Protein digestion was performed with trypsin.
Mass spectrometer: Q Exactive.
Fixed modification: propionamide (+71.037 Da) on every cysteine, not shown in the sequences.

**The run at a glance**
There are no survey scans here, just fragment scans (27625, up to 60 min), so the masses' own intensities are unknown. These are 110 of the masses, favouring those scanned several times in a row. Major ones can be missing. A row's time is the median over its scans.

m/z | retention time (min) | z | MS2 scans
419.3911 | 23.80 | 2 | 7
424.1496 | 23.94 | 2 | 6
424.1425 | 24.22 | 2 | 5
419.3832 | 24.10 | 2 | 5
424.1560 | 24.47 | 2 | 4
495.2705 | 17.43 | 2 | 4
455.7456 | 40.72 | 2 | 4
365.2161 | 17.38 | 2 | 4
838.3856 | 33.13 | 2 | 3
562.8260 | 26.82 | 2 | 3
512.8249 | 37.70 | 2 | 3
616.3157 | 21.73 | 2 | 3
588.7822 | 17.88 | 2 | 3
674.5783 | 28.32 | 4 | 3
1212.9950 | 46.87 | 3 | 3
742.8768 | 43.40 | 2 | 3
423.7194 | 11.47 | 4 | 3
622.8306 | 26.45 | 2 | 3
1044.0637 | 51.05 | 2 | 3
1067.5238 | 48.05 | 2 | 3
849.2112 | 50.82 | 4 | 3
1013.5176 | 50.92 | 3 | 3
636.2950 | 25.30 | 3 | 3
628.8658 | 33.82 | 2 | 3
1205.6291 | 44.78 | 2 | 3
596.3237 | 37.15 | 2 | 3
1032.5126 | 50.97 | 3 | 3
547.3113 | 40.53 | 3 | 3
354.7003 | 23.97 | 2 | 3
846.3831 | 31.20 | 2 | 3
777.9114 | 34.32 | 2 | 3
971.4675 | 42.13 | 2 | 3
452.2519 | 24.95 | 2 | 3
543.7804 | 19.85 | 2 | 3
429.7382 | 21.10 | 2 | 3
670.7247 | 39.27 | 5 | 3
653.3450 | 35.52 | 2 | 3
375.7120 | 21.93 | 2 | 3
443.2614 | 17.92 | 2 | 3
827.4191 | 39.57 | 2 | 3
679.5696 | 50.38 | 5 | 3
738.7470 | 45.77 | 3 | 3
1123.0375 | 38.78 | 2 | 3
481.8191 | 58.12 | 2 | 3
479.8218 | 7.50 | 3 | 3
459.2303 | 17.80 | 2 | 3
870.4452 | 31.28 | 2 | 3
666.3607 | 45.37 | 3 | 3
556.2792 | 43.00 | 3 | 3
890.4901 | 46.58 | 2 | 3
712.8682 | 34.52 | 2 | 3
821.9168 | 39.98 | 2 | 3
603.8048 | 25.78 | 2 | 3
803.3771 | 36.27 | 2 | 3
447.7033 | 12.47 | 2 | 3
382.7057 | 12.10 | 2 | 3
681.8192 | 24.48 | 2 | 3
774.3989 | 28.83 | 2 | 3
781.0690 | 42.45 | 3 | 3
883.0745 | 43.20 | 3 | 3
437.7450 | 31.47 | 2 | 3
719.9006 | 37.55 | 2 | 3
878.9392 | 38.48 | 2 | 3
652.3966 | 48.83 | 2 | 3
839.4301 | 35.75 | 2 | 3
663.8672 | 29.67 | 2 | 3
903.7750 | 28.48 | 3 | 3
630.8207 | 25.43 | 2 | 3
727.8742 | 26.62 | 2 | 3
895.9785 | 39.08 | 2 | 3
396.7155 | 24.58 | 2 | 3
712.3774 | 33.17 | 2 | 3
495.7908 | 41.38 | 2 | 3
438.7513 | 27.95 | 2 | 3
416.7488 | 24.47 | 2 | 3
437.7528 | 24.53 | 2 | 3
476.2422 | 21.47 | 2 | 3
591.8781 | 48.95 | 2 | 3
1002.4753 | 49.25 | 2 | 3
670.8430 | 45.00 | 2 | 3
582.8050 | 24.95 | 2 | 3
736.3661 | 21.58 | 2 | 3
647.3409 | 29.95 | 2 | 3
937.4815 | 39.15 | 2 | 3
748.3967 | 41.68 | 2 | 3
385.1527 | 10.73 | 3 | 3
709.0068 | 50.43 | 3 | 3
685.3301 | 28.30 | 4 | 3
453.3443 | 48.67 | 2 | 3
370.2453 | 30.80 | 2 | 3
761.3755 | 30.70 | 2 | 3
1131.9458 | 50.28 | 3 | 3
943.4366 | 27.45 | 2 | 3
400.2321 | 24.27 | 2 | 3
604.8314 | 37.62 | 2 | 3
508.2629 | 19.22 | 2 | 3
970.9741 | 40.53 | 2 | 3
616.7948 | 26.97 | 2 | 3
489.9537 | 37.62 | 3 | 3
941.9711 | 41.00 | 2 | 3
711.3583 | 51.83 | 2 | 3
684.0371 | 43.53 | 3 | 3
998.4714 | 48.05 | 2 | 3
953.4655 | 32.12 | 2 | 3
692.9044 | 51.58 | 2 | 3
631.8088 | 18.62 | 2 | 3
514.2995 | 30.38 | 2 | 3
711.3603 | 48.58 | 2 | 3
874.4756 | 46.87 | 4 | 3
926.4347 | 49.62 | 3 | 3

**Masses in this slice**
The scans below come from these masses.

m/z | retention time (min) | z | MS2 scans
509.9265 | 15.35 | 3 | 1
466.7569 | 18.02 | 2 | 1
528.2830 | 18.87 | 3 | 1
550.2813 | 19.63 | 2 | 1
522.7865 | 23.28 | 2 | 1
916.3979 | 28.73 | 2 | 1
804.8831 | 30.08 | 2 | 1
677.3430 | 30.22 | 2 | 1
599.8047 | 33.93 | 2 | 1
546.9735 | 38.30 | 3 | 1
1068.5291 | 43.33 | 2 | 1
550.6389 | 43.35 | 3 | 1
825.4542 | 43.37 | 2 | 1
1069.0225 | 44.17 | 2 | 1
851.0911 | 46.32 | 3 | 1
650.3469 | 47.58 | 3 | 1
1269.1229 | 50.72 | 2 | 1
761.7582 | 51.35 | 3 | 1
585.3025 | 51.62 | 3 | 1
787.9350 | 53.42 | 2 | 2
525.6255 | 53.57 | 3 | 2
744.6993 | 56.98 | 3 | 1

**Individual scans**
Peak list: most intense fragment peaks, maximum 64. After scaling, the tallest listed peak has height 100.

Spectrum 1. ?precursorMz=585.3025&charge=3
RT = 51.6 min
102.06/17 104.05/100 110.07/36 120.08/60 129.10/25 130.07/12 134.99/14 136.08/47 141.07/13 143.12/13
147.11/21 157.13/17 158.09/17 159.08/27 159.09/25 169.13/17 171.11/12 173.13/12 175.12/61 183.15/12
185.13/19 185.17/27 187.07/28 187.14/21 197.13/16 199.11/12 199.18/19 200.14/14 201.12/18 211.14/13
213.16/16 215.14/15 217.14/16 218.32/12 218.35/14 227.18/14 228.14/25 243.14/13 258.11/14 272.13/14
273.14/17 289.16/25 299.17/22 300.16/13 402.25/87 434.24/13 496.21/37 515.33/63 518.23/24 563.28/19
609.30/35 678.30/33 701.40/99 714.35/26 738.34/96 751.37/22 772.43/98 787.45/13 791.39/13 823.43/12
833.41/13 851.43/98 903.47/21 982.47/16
Matched peaks:
immonium E: 102.06
immonium M: 104.05
immonium H: 110.07
b2-H2O+: 141.07
internal-AL-CO: 157.13
y1-NH3+: 158.09
b2+: 159.08
y1+: 175.12
internal-AL: 185.13
internal-AD: 187.07
internal-LL-CO: 199.18
internal-LN-CO: 200.14
internal-EL-CO: 215.14
internal-LL: 227.18
internal-LN: 228.14
internal-EL: 243.14
internal-ADA: 258.11
y2-NH3+: 272.13
y2+: 289.16
internal-DAL: 300.16
y3+: 402.25
b5+: 496.21
y4+: 515.33
b6+: 609.30
y6+: 701.40
b7+: 738.34
y7+: 772.43
a8+: 823.43
b8-H2O+: 833.41
b8+: 851.43
y8+: 903.47
b9+: 982.47
Possible identities: {"ASAHELELMADALLNR": "firm, 99%"}

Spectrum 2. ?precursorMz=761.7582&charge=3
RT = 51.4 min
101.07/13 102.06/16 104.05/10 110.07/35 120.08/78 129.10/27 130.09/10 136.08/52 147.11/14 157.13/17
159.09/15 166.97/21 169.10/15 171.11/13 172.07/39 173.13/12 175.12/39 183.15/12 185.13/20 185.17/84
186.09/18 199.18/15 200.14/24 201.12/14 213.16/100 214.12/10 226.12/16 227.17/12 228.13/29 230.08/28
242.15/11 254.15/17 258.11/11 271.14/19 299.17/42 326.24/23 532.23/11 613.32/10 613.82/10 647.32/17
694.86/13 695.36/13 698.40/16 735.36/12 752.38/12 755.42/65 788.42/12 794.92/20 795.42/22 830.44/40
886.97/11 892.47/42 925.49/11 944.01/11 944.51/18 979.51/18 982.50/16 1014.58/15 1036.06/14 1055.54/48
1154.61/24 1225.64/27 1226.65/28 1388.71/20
Matched peaks:
immonium Q: 101.07
immonium H: 110.07
immonium Y: 136.08
internal-LA-CO: 157.13
internal-AV: 171.11
internal-SL-CO: 173.13
y1+: 175.12
internal-LA: 185.13
a2+: 185.17
internal-AN: 186.09
internal-LL-CO: 199.18
internal-NI-CO: 200.14
internal-SL: 201.12
b2+: 213.16
internal-PQ: 226.12
internal-LL: 227.17
internal-NI: 228.13
internal-LQ: 242.15
internal-LAN: 299.17
b3+: 326.24
y11++: 613.32
y11++ isotope: 613.82
y12++: 694.86
y12++ isotope: 695.36
y6+: 698.40
y7+: 755.42
y14++: 794.92
y14++ isotope: 795.42
y15++: 830.44
y16++: 886.97
y8+: 892.47
y18++: 979.51
y19++: 1036.06
y9+: 1055.54
y10+: 1154.61
y11+: 1225.64
y11+ isotope: 1226.65
y12+: 1388.71
Possible identities: {"VLLANIASLYAVYHGPQGLQR": "firm, 99%"}

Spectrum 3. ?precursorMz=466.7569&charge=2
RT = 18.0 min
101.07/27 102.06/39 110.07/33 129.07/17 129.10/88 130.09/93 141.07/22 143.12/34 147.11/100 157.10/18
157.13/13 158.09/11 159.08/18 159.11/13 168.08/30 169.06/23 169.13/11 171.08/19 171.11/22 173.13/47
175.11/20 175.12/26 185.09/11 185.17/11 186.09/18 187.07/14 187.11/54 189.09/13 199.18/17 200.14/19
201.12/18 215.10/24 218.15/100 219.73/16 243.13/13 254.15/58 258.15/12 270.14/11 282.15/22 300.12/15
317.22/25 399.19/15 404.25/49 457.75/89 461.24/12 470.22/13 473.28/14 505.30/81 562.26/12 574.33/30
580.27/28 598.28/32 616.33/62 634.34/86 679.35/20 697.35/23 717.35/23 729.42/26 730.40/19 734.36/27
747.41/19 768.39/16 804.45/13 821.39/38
Matched peaks:
a1+: 101.07
immonium E: 102.06
y1-H2O+: 129.10
y1-NH3+: 130.09
internal-GI-CO: 143.12
y1+: 147.11
a2+: 158.09
internal-SV-CO: 159.11
b2-H2O+: 168.08
b2-NH3+: 169.06
internal-TS-H2O: 171.08
internal-GI: 171.11
b2+: 186.09
internal-SV: 187.11
internal-TS: 189.09
y2-H2O+: 200.14
y2-NH3+: 201.12
y2+: 218.15
internal-IE: 243.13
internal-SVA: 258.15
b3-NH3+: 282.15
y3+: 317.22
y4+: 404.25
p-H2O++: 457.75
y5+: 505.30
b6-H2O+: 598.28
y6-H2O+: 616.33
y6+: 634.34
b7-H2O+: 697.35
y7-H2O+: 729.42
y7-NH3+: 730.40
b8-H2O+: 768.39
y8+: 804.45
Possible identities: {"QGIETSVAK": "firm, 99%"}

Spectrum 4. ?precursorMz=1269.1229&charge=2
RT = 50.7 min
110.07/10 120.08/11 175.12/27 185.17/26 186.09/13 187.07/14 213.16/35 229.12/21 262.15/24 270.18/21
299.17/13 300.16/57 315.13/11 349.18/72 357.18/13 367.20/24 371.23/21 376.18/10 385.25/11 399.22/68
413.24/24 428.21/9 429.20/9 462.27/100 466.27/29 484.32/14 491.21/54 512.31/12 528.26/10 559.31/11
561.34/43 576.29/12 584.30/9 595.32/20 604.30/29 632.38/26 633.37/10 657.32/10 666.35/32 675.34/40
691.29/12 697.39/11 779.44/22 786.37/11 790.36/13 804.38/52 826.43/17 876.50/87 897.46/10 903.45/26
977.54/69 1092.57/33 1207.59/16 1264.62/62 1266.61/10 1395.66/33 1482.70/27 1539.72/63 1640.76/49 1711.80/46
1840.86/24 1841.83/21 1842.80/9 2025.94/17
Matched peaks:
immonium F: 120.08
y1+: 175.12
a2+: 185.17
internal-GQ: 186.09
internal-GE: 187.07
b2+: 213.16
y2+: 262.15
b3+: 270.18
internal-IGQ: 299.17
internal-LGE: 300.16
internal-GQE: 315.13
y3+: 349.18
internal-GEIG: 357.18
a4+: 371.23
b4+: 399.22
internal-LGEI: 413.24
internal-EIGQ: 428.21
y4+: 462.27
b5+: 512.31
y5+: 561.34
y6+: 632.38
b7+: 697.39
y7+: 779.44
b8+: 826.43
y8+: 876.50
y9+: 977.54
y10+: 1092.57
y11+: 1207.59
y12+: 1264.62
y13+: 1395.66
y14+: 1482.70
y15+: 1539.72
y16+: 1640.76
y17+: 1711.80
y18+: 1840.86
Possible identities: {"VLGEIGQEATGSMGDDTPFAVLSSR": "firm, 99%"}

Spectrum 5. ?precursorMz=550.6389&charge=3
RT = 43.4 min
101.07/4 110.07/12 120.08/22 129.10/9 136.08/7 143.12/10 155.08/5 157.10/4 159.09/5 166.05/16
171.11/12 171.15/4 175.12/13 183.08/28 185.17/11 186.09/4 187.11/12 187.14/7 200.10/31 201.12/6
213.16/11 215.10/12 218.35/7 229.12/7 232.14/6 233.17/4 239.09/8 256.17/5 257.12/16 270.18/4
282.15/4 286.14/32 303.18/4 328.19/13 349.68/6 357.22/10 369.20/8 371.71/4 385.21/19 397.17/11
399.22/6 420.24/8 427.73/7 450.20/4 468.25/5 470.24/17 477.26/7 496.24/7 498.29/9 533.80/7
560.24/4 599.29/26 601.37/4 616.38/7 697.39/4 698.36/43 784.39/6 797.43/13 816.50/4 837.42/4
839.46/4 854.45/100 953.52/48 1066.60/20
Matched peaks:
immonium Q: 101.07
immonium H: 110.07
internal-VG-CO: 129.10
internal-GL-CO: 143.12
internal-VG: 157.10
internal-GL: 171.11
y1+: 175.12
b2-NH3+: 183.08
internal-VL-CO: 185.17
internal-QG: 186.09
internal-DV-CO: 187.11
b2+: 200.10
internal-LD-CO: 201.12
internal-VL: 213.16
internal-DV: 215.10
internal-LD: 229.12
y2+: 232.14
internal-VGV: 256.17
b3+: 257.12
internal-LVG: 270.18
internal-GLD: 286.14
internal-LDV: 328.19
y6++: 349.68
y3+: 369.20
internal-GLDV: 385.21
y7++: 399.22
y8++: 427.73
y9++: 477.26
y10++: 533.80
y5+: 599.29
b7+: 697.39
y6+: 698.36
y7+: 797.43
y8-NH3+: 837.42
y8+: 854.45
y9+: 953.52
y10+: 1066.60
Possible identities: {"AQGLDVLVGVVETHGR": "firm, 99%"}

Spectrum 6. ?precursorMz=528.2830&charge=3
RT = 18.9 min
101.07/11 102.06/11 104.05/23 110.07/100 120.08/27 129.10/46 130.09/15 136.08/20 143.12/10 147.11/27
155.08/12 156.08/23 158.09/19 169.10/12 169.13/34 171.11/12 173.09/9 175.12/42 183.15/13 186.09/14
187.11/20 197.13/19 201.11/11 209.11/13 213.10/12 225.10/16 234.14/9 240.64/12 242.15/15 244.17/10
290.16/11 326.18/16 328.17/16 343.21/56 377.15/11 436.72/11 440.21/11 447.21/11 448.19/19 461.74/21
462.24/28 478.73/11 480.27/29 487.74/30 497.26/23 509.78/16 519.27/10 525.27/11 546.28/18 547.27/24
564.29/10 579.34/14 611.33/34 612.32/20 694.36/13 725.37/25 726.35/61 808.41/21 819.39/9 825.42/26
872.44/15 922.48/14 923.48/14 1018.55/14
Matched peaks:
a1+: 101.07
immonium H: 110.07
y1-NH3+: 158.09
y1+: 175.12
y4++: 240.64
y3-NH3+: 326.18
y3+: 343.21
b3-NH3+: 377.15
internal-PLND: 440.21
b4-H2O+: 447.21
b4-NH3+: 448.19
y4+: 480.27
y9++: 509.78
b5-H2O+: 546.28
b5-NH3+: 547.27
b5+: 564.29
y5+: 579.34
y6+: 694.36
y7+: 808.41
y9+: 1018.55
Possible identities: {"QQHAVPLNDVHPAR picked at isotope +1": "firm, 99%"}

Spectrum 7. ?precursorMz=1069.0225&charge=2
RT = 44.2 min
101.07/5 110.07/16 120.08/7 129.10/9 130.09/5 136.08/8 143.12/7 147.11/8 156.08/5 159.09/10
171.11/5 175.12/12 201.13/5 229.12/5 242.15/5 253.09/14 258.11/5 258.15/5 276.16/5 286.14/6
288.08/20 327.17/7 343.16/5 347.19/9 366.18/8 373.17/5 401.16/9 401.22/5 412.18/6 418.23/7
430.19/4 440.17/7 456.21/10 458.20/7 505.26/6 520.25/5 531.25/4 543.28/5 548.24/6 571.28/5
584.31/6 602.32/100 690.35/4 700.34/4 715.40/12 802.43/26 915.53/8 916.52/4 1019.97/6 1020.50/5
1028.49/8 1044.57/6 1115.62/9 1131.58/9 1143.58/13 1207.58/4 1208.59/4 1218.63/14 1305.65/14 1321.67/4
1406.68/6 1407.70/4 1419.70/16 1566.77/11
Matched peaks:
immonium F: 120.08
y1-H2O+: 129.10
y1-NH3+: 130.09
a2+: 143.12
y1+: 147.11
b2+: 171.11
internal-IS: 201.13
internal-LN(+0.98): 229.12
a3+: 258.15
y2+: 276.16
b3+: 286.14
internal-N(+0.98)GD: 288.08
internal-PSAA: 327.17
b4+: 343.16
y3+: 347.19
y4+: 418.23
a5+: 430.19
b5-H2O+: 440.17
internal-PSAAE: 456.21
b5+: 458.20
y5+: 505.26
a6+: 543.28
b6+: 571.28
y6-H2O+: 584.31
y6+: 602.32
b7-H2O+: 700.34
y7+: 715.40
y8+: 802.43
y9+: 915.53
y10+: 1044.57
y11+: 1131.58
y12+: 1218.63
y13+: 1305.65
y14+: 1419.70
y15+: 1566.77
Possible identities: {"GLN(+0.98)GDLFNSSSEISLPSAAEK": "firm, 98%"}

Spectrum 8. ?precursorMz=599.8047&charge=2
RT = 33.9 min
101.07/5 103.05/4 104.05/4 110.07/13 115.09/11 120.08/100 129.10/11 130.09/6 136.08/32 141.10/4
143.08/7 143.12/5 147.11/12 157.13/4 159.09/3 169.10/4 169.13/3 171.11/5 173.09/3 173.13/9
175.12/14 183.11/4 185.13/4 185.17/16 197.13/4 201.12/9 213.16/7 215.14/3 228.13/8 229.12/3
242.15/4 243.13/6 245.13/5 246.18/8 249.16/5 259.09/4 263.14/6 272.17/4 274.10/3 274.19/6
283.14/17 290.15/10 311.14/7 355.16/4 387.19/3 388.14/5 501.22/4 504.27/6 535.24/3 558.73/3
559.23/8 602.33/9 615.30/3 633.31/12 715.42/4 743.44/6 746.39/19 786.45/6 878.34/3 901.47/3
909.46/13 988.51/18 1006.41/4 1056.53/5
Matched peaks:
a2+: 115.09
immonium F: 120.08
y1-H2O+: 129.10
y1-NH3+: 130.09
immonium Y: 136.08
b2+: 143.08
y1+: 147.11
internal-EV-CO: 201.12
internal-IE-CO: 215.14
internal-EV: 229.12
internal-IE: 243.13
y2+: 246.18
internal-EE: 259.09
internal-FY-CO: 283.14
b3+: 290.15
internal-FY: 311.14
internal-EEE: 388.14
internal-IEEE: 501.22
y4+: 504.27
internal-YIEE: 535.24
y5-H2O+: 615.30
y5+: 633.31
y6+: 746.39
y7+: 909.46
y8+: 1056.53
Possible identities: {"AAFYIEEEVK": "firm, 99%"}

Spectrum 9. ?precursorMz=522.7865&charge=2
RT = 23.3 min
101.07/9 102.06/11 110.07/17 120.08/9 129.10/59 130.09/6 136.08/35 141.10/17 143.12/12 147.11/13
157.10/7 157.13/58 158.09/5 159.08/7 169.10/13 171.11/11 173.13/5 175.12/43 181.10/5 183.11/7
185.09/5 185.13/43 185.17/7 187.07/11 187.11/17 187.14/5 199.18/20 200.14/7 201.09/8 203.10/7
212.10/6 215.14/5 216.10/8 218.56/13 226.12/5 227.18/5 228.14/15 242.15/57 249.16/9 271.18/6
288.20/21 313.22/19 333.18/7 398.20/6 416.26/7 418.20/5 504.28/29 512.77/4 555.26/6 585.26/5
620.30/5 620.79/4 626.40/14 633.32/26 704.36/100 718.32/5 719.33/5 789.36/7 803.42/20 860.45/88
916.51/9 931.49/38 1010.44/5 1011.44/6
Matched peaks:
immonium E: 102.06
internal-GV-CO: 129.10
internal-VA-CO: 143.12
internal-GV: 157.10
a2+: 157.13
y1-NH3+: 158.09
internal-VA: 171.11
y1+: 175.12
b2+: 185.13
internal-AE: 201.09
internal-AGV: 228.14
b3+: 242.15
y2-NH3+: 271.18
y2+: 288.20
y4+: 504.28
y5+: 633.32
y6+: 704.36
y7+: 803.42
y8+: 860.45
y9+: 931.49
Possible identities: {"LAGVAESEIR": "firm, 99%"}

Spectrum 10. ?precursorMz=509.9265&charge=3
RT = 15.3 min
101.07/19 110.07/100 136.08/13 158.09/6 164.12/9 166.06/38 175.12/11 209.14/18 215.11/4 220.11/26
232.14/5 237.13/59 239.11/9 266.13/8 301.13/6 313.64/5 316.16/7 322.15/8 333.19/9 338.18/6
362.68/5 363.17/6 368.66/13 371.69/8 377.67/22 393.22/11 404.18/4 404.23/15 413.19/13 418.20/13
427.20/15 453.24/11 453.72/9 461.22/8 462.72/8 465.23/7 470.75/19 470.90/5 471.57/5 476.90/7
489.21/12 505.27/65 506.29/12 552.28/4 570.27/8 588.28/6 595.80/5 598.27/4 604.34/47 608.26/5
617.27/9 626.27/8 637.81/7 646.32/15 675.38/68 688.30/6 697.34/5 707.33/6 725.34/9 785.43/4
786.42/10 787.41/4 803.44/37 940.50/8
Matched peaks:
immonium Q: 101.07
immonium H: 110.07
immonium Y: 136.08
y1-NH3+: 158.09
y1+: 175.12
a2+: 209.14
y2-NH3+: 215.11
y2+: 232.14
b2+: 237.13
internal-HT: 239.11
internal-HQ: 266.13
internal-YH: 301.13
y3-NH3+: 316.16
y3+: 333.19
b3+: 338.18
b6++: 363.17
y8-H2O++: 393.22
b7-H2O++: 418.20
b7++: 427.20
b8-H2O++: 453.72
b8++: 462.72
y9++: 470.75
y13+++: 476.90
internal-HTSY: 489.21
y5+: 505.27
y10++: 552.28
b5-H2O+: 570.27
b5+: 588.28
y11++: 595.80
y6+: 604.34
y12-NH3++: 637.81
y12++: 646.32
y7+: 675.38
a6+: 697.34
b6-H2O+: 707.33
b6+: 725.34
y8-H2O+: 785.43
y8-NH3+: 786.42
y8+: 803.44
y9+: 940.50
Possible identities: {"VHTSYHQAVTATGR": "firm, 99%"}

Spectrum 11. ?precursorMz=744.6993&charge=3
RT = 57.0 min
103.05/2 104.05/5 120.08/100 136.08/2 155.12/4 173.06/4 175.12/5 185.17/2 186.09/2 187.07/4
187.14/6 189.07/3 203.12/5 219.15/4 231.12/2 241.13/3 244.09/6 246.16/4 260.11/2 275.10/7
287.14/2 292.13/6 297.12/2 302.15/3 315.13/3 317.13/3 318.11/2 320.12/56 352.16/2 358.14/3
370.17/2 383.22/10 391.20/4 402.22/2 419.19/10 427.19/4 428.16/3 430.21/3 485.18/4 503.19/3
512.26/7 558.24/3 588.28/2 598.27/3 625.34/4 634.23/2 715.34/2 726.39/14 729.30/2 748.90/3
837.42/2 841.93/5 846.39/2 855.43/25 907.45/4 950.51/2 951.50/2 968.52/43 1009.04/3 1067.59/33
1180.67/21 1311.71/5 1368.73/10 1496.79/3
Matched peaks:
immonium M: 104.05
immonium F: 120.08
b2+: 173.06
y1+: 175.12
internal-GAG: 186.09
internal-GE: 187.07
internal-MG: 189.07
internal-VM-CO: 203.12
internal-VM: 231.12
internal-GEG: 244.09
y2+: 246.16
internal-AGM: 260.11
a3+: 292.13
internal-GML: 302.15
internal-GEGA: 315.13
internal-GAGM: 317.13
internal-MGE: 318.11
b3+: 320.12
y3+: 383.22
a4+: 391.20
b4+: 419.19
y4+: 512.26
y5+: 625.34
y6+: 726.39
y14++: 748.90
y7-H2O+: 837.42
y16++: 841.93
y7+: 855.43
y17++: 907.45
y8-H2O+: 950.51
y8+: 968.52
y9+: 1067.59
y10+: 1180.67
y11+: 1311.71
y12+: 1368.73
y14+: 1496.79
Possible identities: {"DGFVMGEGAGMLVIETLEHAR": "firm, 99%"}

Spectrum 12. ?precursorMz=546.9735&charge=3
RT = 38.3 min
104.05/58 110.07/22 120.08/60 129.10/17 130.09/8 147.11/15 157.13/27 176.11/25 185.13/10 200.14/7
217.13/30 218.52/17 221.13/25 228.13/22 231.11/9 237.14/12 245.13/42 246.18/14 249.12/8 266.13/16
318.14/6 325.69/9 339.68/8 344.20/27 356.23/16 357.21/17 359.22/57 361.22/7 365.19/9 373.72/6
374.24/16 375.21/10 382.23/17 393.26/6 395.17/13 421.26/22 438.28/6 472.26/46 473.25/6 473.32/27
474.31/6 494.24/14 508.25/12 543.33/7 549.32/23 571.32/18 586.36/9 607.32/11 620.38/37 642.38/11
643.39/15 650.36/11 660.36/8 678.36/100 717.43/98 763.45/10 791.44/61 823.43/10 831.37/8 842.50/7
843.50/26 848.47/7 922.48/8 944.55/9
Matched peaks:
immonium M: 104.05
immonium H: 110.07
immonium F: 120.08
y1-H2O+: 129.10
y1-NH3+: 130.09
y1+: 147.11
a2+: 157.13
b2+: 185.13
internal-VQ-CO: 200.14
internal-PF-CO: 217.13
internal-VQ: 228.13
internal-VH: 237.14
internal-PF: 245.13
y2+: 246.18
internal-HQ: 266.13
b6++: 339.68
internal-PFV: 344.20
y3-H2O+: 356.23
y3-NH3+: 357.21
y6++: 359.22
internal-VHQ: 365.19
y3+: 374.24
internal-FVQ: 375.21
a4+: 393.26
internal-HQE: 395.17
b4+: 421.26
internal-PFVQ: 472.26
internal-VHQE: 494.24
internal-HQEL: 508.25
b5+: 549.32
internal-PFVQV: 571.32
y5+: 620.38
a6+: 650.36
b6+: 678.36
y6+: 717.43
a7+: 763.45
b7+: 791.44
y7+: 848.47
b8+: 922.48
Possible identities: {"AIVHQELMPFVQVK": "firm, 99%"}

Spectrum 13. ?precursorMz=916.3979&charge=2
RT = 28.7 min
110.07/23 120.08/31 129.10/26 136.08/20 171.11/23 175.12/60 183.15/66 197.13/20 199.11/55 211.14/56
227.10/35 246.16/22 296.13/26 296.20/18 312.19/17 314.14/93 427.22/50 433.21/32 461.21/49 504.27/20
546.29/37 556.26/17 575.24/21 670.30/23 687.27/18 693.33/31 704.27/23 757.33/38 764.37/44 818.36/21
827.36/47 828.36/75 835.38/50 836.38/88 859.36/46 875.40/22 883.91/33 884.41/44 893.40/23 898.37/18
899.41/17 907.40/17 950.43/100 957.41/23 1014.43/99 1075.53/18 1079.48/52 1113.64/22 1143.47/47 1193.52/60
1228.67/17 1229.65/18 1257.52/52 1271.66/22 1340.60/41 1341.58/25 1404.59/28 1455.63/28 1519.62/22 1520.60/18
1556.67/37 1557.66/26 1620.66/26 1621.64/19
Matched peaks: no ion series assigned
Possible identities: no confident match

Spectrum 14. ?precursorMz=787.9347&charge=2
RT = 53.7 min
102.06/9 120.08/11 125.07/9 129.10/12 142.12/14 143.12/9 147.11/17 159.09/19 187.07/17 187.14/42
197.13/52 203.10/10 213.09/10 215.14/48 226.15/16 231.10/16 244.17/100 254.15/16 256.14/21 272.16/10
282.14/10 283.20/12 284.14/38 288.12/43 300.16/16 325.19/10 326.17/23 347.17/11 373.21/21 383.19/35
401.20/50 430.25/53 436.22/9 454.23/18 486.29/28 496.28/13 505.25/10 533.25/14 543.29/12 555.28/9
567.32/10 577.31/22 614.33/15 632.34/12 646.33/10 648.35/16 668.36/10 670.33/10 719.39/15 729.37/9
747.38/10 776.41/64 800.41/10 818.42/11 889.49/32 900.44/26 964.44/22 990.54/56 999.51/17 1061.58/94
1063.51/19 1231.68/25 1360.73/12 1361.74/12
Matched peaks:
immonium E: 102.06
immonium F: 120.08
y1-H2O+: 129.10
y1+: 147.11
immonium W: 159.09
internal-EG: 187.07
a2+: 187.14
b2-H2O+: 197.13
internal-TE-CO: 203.10
internal-TE-H2O: 213.09
b2+: 215.14
y2-H2O+: 226.15
internal-TE: 231.10
y2+: 244.17
internal-TLG-H2O: 254.15
internal-WP-CO: 256.14
internal-TLG: 272.16
internal-EGI-H2O: 282.14
internal-WP: 284.14
internal-TEG: 288.12
internal-EGI: 300.16
b3-H2O+: 326.17
internal-GAAF: 347.17
a4+: 373.21
b4-H2O+: 383.19
b4+: 401.20
y3+: 430.25
b5-H2O+: 496.28
b6-H2O+: 567.32
y4+: 577.31
y5+: 648.35
b7-H2O+: 668.36
y6+: 719.39
y7+: 776.41
y8+: 889.49
y9+: 990.54
y10+: 1061.58
y12+: 1231.68
y13+: 1360.73
y13+ isotope: 1361.74
Possible identities: {"LTEGIATLGAAFWPK": "firm, 99%"}

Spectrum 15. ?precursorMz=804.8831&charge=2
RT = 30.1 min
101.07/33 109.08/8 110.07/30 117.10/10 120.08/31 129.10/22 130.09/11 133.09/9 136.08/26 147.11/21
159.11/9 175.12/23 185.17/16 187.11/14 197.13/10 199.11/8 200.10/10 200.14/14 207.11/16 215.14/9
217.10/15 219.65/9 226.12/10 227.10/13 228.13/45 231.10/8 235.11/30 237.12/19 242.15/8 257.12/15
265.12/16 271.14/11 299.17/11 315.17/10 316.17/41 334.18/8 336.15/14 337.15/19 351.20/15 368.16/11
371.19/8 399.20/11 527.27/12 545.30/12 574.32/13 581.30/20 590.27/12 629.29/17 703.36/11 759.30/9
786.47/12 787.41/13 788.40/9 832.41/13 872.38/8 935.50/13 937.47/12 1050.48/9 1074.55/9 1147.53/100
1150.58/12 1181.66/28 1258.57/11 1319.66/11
Matched peaks:
immonium Q: 101.07
immonium F: 120.08
y1-H2O+: 129.10
y1-NH3+: 130.09
y1+: 147.11
a2+: 207.11
b2-H2O+: 217.10
b2+: 235.11
internal-GQI: 299.17
internal-SVQ: 315.17
b3-H2O+: 316.17
b3+: 334.18
internal-QIE: 371.19
y5+: 574.32
b6-NH3+: 629.29
y6+: 703.36
y7+: 832.41
y9+: 1050.48
y10+: 1147.53
y11-NH3+: 1258.57
Possible identities: {"FSVQPSMEEGQIEK": "firm, 99%"}

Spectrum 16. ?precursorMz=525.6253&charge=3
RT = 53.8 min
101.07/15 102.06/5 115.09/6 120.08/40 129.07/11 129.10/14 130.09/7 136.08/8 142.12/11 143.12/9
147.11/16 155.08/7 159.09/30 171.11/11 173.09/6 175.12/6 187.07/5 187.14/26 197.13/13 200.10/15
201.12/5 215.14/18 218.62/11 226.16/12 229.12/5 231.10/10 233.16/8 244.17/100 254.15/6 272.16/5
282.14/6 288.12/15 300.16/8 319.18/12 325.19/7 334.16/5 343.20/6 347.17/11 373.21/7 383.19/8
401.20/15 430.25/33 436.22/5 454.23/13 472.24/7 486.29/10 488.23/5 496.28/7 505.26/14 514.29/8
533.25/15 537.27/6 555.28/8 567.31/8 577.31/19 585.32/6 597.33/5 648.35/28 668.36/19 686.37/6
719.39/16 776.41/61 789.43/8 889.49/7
Same neutral mass as scan 14, at another charge and at about the same time. Shared peaks include scan 14's y1+, y2+, y3+, y4+, y5+, y6+, y7+ and y8+.
Matched peaks:
internal-GA-CO: 101.07
immonium E: 102.06
immonium F: 120.08
internal-GA: 129.07
y1-H2O+: 129.10
y1-NH3+: 130.09
internal-GI-CO: 143.12
y1+: 147.11
internal-AT-H2O: 155.08
immonium W: 159.09
internal-GI: 171.11
internal-AT: 173.09
internal-EG: 187.07
a2+: 187.14
b2-H2O+: 197.13
internal-GAA: 200.10
b2+: 215.14
y2-H2O+: 226.16
internal-TE: 231.10
y2+: 244.17
internal-TLG-H2O: 254.15
internal-TLG: 272.16
internal-EGI-H2O: 282.14
internal-TEG: 288.12
internal-EGI: 300.16
internal-FW: 334.16
internal-GIAT: 343.20
internal-GAAF: 347.17
a4+: 373.21
b4-H2O+: 383.19
b4+: 401.20
y3+: 430.25
a5+: 486.29
b5-H2O+: 496.28
b5+: 514.29
b6-H2O+: 567.31
y4+: 577.31
b6+: 585.32
y5+: 648.35
b7-H2O+: 668.36
b7+: 686.37
y6+: 719.39
y7+: 776.41
y8+: 889.49
Possible identities: {"LTEGIATLGAAFWPK": "firm, 98%"}

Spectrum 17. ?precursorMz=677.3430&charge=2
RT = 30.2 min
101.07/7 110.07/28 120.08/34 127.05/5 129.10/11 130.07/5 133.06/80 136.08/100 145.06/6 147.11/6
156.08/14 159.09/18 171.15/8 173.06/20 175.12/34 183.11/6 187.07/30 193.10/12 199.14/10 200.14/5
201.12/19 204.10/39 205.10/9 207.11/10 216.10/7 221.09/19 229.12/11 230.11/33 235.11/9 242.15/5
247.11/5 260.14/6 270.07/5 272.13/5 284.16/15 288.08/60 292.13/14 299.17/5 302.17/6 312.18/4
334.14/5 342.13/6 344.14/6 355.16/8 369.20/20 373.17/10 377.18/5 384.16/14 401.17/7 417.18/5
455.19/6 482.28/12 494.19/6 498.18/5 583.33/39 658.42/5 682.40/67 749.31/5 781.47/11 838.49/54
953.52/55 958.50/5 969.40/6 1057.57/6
Matched peaks:
immonium H: 110.07
a2+: 145.06
b2+: 173.06
y1+: 175.12
b3-H2O+: 270.07
internal-DGV: 272.13
b3+: 288.08
y2+: 312.18
internal-DDL: 344.14
y3+: 369.20
a4+: 373.17
b4+: 401.17
y4+: 482.28
b5-H2O+: 498.18
y5+: 583.33
y6+: 682.40
y7+: 781.47
y8+: 838.49
y9+: 953.52
Possible identities: {"GDDLDGVVTLGHR": "firm, 99%"}

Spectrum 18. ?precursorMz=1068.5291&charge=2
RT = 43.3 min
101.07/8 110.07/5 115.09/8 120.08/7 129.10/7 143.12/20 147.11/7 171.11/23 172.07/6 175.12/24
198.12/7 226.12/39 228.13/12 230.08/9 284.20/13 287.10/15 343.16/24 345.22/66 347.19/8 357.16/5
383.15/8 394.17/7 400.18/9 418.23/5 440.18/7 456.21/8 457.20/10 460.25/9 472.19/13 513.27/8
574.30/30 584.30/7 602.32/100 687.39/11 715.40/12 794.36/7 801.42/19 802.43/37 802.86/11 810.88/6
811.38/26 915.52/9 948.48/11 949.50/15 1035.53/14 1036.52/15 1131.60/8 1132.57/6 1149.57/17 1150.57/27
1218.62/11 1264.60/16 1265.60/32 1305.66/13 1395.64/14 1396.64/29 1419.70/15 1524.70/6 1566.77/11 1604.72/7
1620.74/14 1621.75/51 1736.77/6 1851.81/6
Against scan 7, the neutral mass is about 0.99 Da lighter. Shared peaks include that scan's y7+, y8+, y9+, y11+, y12+, y13+, y14+ and y15+. Shifted by that mass: that scan's b5+ to 457.20.
Matched peaks:
immonium F: 120.08
y1-H2O+: 129.10
a2+: 143.12
y1+: 147.11
b2+: 171.11
internal-NGD: 287.10
y3+: 347.19
internal-LNGD: 400.18
y4+: 418.23
b5-NH3+: 440.18
b5+: 457.20
y6-H2O+: 584.30
y6+: 602.32
y7+: 715.40
y8+: 802.43
y9+: 915.52
y11+: 1131.60
y12+: 1218.62
y13+: 1305.66
y14+: 1419.70
y15+: 1566.77
Possible identities: {"GLNGDLFNSSSEISLPSAAEK": "firm, 98%"}
Probable co-eluting peptide: GLINDPQMDNSFNINDGLR/2 at m/z 1067.01, with y1+ 175.12, b3+ 284.20, y3+ 345.22, y4+ 460.25, b5+ 513.27, y5+ 574.30, y7+ 801.42, y9+ 1035.53, y10+ 1149.57, y11+ 1264.60, y12+ 1395.64, y14+ 1620.74

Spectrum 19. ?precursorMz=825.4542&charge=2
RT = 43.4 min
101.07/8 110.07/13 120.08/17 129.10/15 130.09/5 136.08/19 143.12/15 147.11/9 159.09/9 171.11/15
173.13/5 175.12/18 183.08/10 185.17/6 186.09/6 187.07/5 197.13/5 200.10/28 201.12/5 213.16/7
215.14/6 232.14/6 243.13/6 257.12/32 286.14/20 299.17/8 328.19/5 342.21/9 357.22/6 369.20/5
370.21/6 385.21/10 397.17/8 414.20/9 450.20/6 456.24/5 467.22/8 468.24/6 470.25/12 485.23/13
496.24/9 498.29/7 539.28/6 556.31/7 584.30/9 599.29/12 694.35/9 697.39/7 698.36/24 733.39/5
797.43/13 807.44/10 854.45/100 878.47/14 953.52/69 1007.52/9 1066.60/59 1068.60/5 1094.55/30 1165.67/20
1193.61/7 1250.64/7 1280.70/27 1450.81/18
The same neutral mass as scan 5, at another charge and at about the same time. Shared peaks include that scan's y2+, y3+, y5+, y6+, y7+, y8+, y9+ and y10+.
Matched peaks:
immonium Q: 101.07
immonium H: 110.07
internal-GL-CO: 143.12
internal-GL: 171.11
y1+: 175.12
b2-NH3+: 183.08
internal-VL-CO: 185.17
internal-QG: 186.09
b2+: 200.10
internal-VL: 213.16
y2+: 232.14
b3+: 257.12
internal-GLD: 286.14
internal-QGL: 299.17
internal-LDV: 328.19
a4+: 342.21
y3+: 369.20
b4+: 370.21
internal-GLDV: 385.21
internal-QGLD: 414.20
b5-H2O+: 467.22
y4+: 470.25
b5+: 485.23
a6+: 556.31
b6+: 584.30
y5+: 599.29
b7+: 697.39
y6+: 698.36
y7+: 797.43
y8+: 854.45
y9+: 953.52
y10+: 1066.60
y11+: 1165.67
y12+: 1280.70
y14+: 1450.81
Possible identities: {"AQGLDVLVGVVETHGR": "firm, 99%"}

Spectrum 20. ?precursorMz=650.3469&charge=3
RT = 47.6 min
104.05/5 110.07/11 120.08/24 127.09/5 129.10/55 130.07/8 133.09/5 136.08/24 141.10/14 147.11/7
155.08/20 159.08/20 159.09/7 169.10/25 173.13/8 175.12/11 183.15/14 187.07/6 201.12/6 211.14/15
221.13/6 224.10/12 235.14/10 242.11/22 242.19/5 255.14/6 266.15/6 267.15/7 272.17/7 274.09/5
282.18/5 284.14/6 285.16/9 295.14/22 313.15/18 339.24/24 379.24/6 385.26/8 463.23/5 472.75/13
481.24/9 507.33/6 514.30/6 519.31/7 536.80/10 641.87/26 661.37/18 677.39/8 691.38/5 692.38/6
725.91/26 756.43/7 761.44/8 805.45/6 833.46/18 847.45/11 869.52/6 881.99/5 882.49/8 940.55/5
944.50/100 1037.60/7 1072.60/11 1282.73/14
Matched peaks:
immonium F: 120.08
internal-PG-CO: 127.09
internal-AP-CO: 141.10
internal-PG: 155.08
a2+: 159.08
immonium W: 159.09
internal-AP: 169.10
y1+: 175.12
internal-PL-CO: 183.15
b2+: 187.07
internal-PL: 211.14
internal-PGS-H2O: 224.10
internal-PGS: 242.11
internal-LK: 242.19
y2-NH3+: 255.14
internal-PAP: 266.15
y2+: 272.17
internal-APL: 282.18
internal-PW: 284.14
internal-APGS: 313.15
internal-PLK: 339.24
internal-PAPL: 379.24
y3+: 385.26
y7++: 472.75
internal-PGSAPA: 481.24
internal-PAPLK: 507.33
y4+: 514.30
y8++: 536.80
y10++: 641.87
y5+: 661.37
y11++: 677.39
y12++: 725.91
y13++: 761.44
y15++: 833.46
y6+: 847.45
y16++: 881.99
y16++ isotope: 882.49
y7+: 944.50
y8+: 1072.60
y10+: 1282.73
Possible identities: {"DAPGSAPAPLKPWFELPR": "firm, 99%"}

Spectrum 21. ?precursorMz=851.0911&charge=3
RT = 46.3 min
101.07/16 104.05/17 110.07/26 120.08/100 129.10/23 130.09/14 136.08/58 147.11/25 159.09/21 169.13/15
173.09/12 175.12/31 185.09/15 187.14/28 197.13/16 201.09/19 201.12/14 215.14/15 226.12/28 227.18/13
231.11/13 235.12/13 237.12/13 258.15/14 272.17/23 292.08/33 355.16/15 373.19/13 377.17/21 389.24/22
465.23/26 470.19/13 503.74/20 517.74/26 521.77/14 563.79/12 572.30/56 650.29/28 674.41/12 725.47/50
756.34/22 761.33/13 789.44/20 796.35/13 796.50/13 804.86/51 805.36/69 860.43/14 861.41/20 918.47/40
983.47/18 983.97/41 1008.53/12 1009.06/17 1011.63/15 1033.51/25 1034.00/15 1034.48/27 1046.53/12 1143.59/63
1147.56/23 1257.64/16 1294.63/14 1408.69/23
Matched peaks:
immonium Q: 101.07
immonium H: 110.07
immonium F: 120.08
y1-H2O+: 129.10
y1-NH3+: 130.09
y1+: 147.11
b2+: 185.09
y2-H2O+: 258.15
internal-PQE: 355.16
y3+: 389.24
internal-PQED: 470.19
b9++: 517.74
y10-NH3++: 563.79
y10++: 572.30
b6+: 650.29
y6+: 674.41
y7+: 789.44
b8+: 860.43
y8+: 918.47
b9+: 1034.48
y9+: 1046.53
y10+: 1143.59
b10+: 1147.56
y11+: 1257.64
b11+: 1294.63
b12+: 1408.69
Possible identities: {"SPVNDHPLCLFNPQEDATILEK": "firm, 99%"}

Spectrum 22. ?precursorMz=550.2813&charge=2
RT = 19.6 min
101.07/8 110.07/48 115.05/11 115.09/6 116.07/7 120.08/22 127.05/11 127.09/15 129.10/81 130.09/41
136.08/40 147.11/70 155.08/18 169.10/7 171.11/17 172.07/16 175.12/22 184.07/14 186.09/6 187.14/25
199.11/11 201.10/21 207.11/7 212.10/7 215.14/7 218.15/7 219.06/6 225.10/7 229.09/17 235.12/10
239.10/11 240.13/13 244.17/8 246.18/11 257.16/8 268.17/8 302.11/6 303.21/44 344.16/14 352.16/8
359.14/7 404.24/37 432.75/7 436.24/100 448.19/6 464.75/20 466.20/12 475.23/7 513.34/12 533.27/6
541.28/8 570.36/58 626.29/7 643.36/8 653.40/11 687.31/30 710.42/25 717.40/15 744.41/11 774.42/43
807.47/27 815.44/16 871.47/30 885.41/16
Matched peaks: no ion series assigned
Possible identities: none found

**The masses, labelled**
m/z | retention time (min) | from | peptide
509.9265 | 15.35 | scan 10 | VHTSYHQAVTATGR
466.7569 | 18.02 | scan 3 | QGIETSVAK
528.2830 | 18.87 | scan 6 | QQHAVPLNDVHPAR picked at isotope +1
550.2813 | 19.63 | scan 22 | unknown
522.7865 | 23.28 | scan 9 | LAGVAESEIR
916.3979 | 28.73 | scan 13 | unknown
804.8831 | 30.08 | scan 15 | FSVQPSMEEGQIEK
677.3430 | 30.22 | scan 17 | GDDLDGVVTLGHR
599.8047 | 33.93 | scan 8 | AAFYIEEEVK
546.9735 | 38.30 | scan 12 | AIVHQELMPFVQVK
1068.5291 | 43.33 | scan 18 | GLNGDLFNSSSEISLPSAAEK
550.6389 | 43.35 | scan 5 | AQGLDVLVGVVETHGR
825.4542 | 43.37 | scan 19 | AQGLDVLVGVVETHGR
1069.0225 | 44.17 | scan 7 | GLN(+0.98)GDLFNSSSEISLPSAAEK
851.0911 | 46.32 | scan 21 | SPVNDHPLCLFNPQEDATILEK
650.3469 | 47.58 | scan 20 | DAPGSAPAPLKPWFELPR
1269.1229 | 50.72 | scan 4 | VLGEIGQEATGSMGDDTPFAVLSSR
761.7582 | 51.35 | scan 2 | VLLANIASLYAVYHGPQGLQR
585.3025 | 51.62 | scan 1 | ASAHELELMADALLNR
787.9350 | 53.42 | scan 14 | LTEGIATLGAAFWPK
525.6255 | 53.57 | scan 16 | LTEGIATLGAAFWPK
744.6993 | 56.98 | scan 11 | DGFVMGEGAGMLVIETLEHAR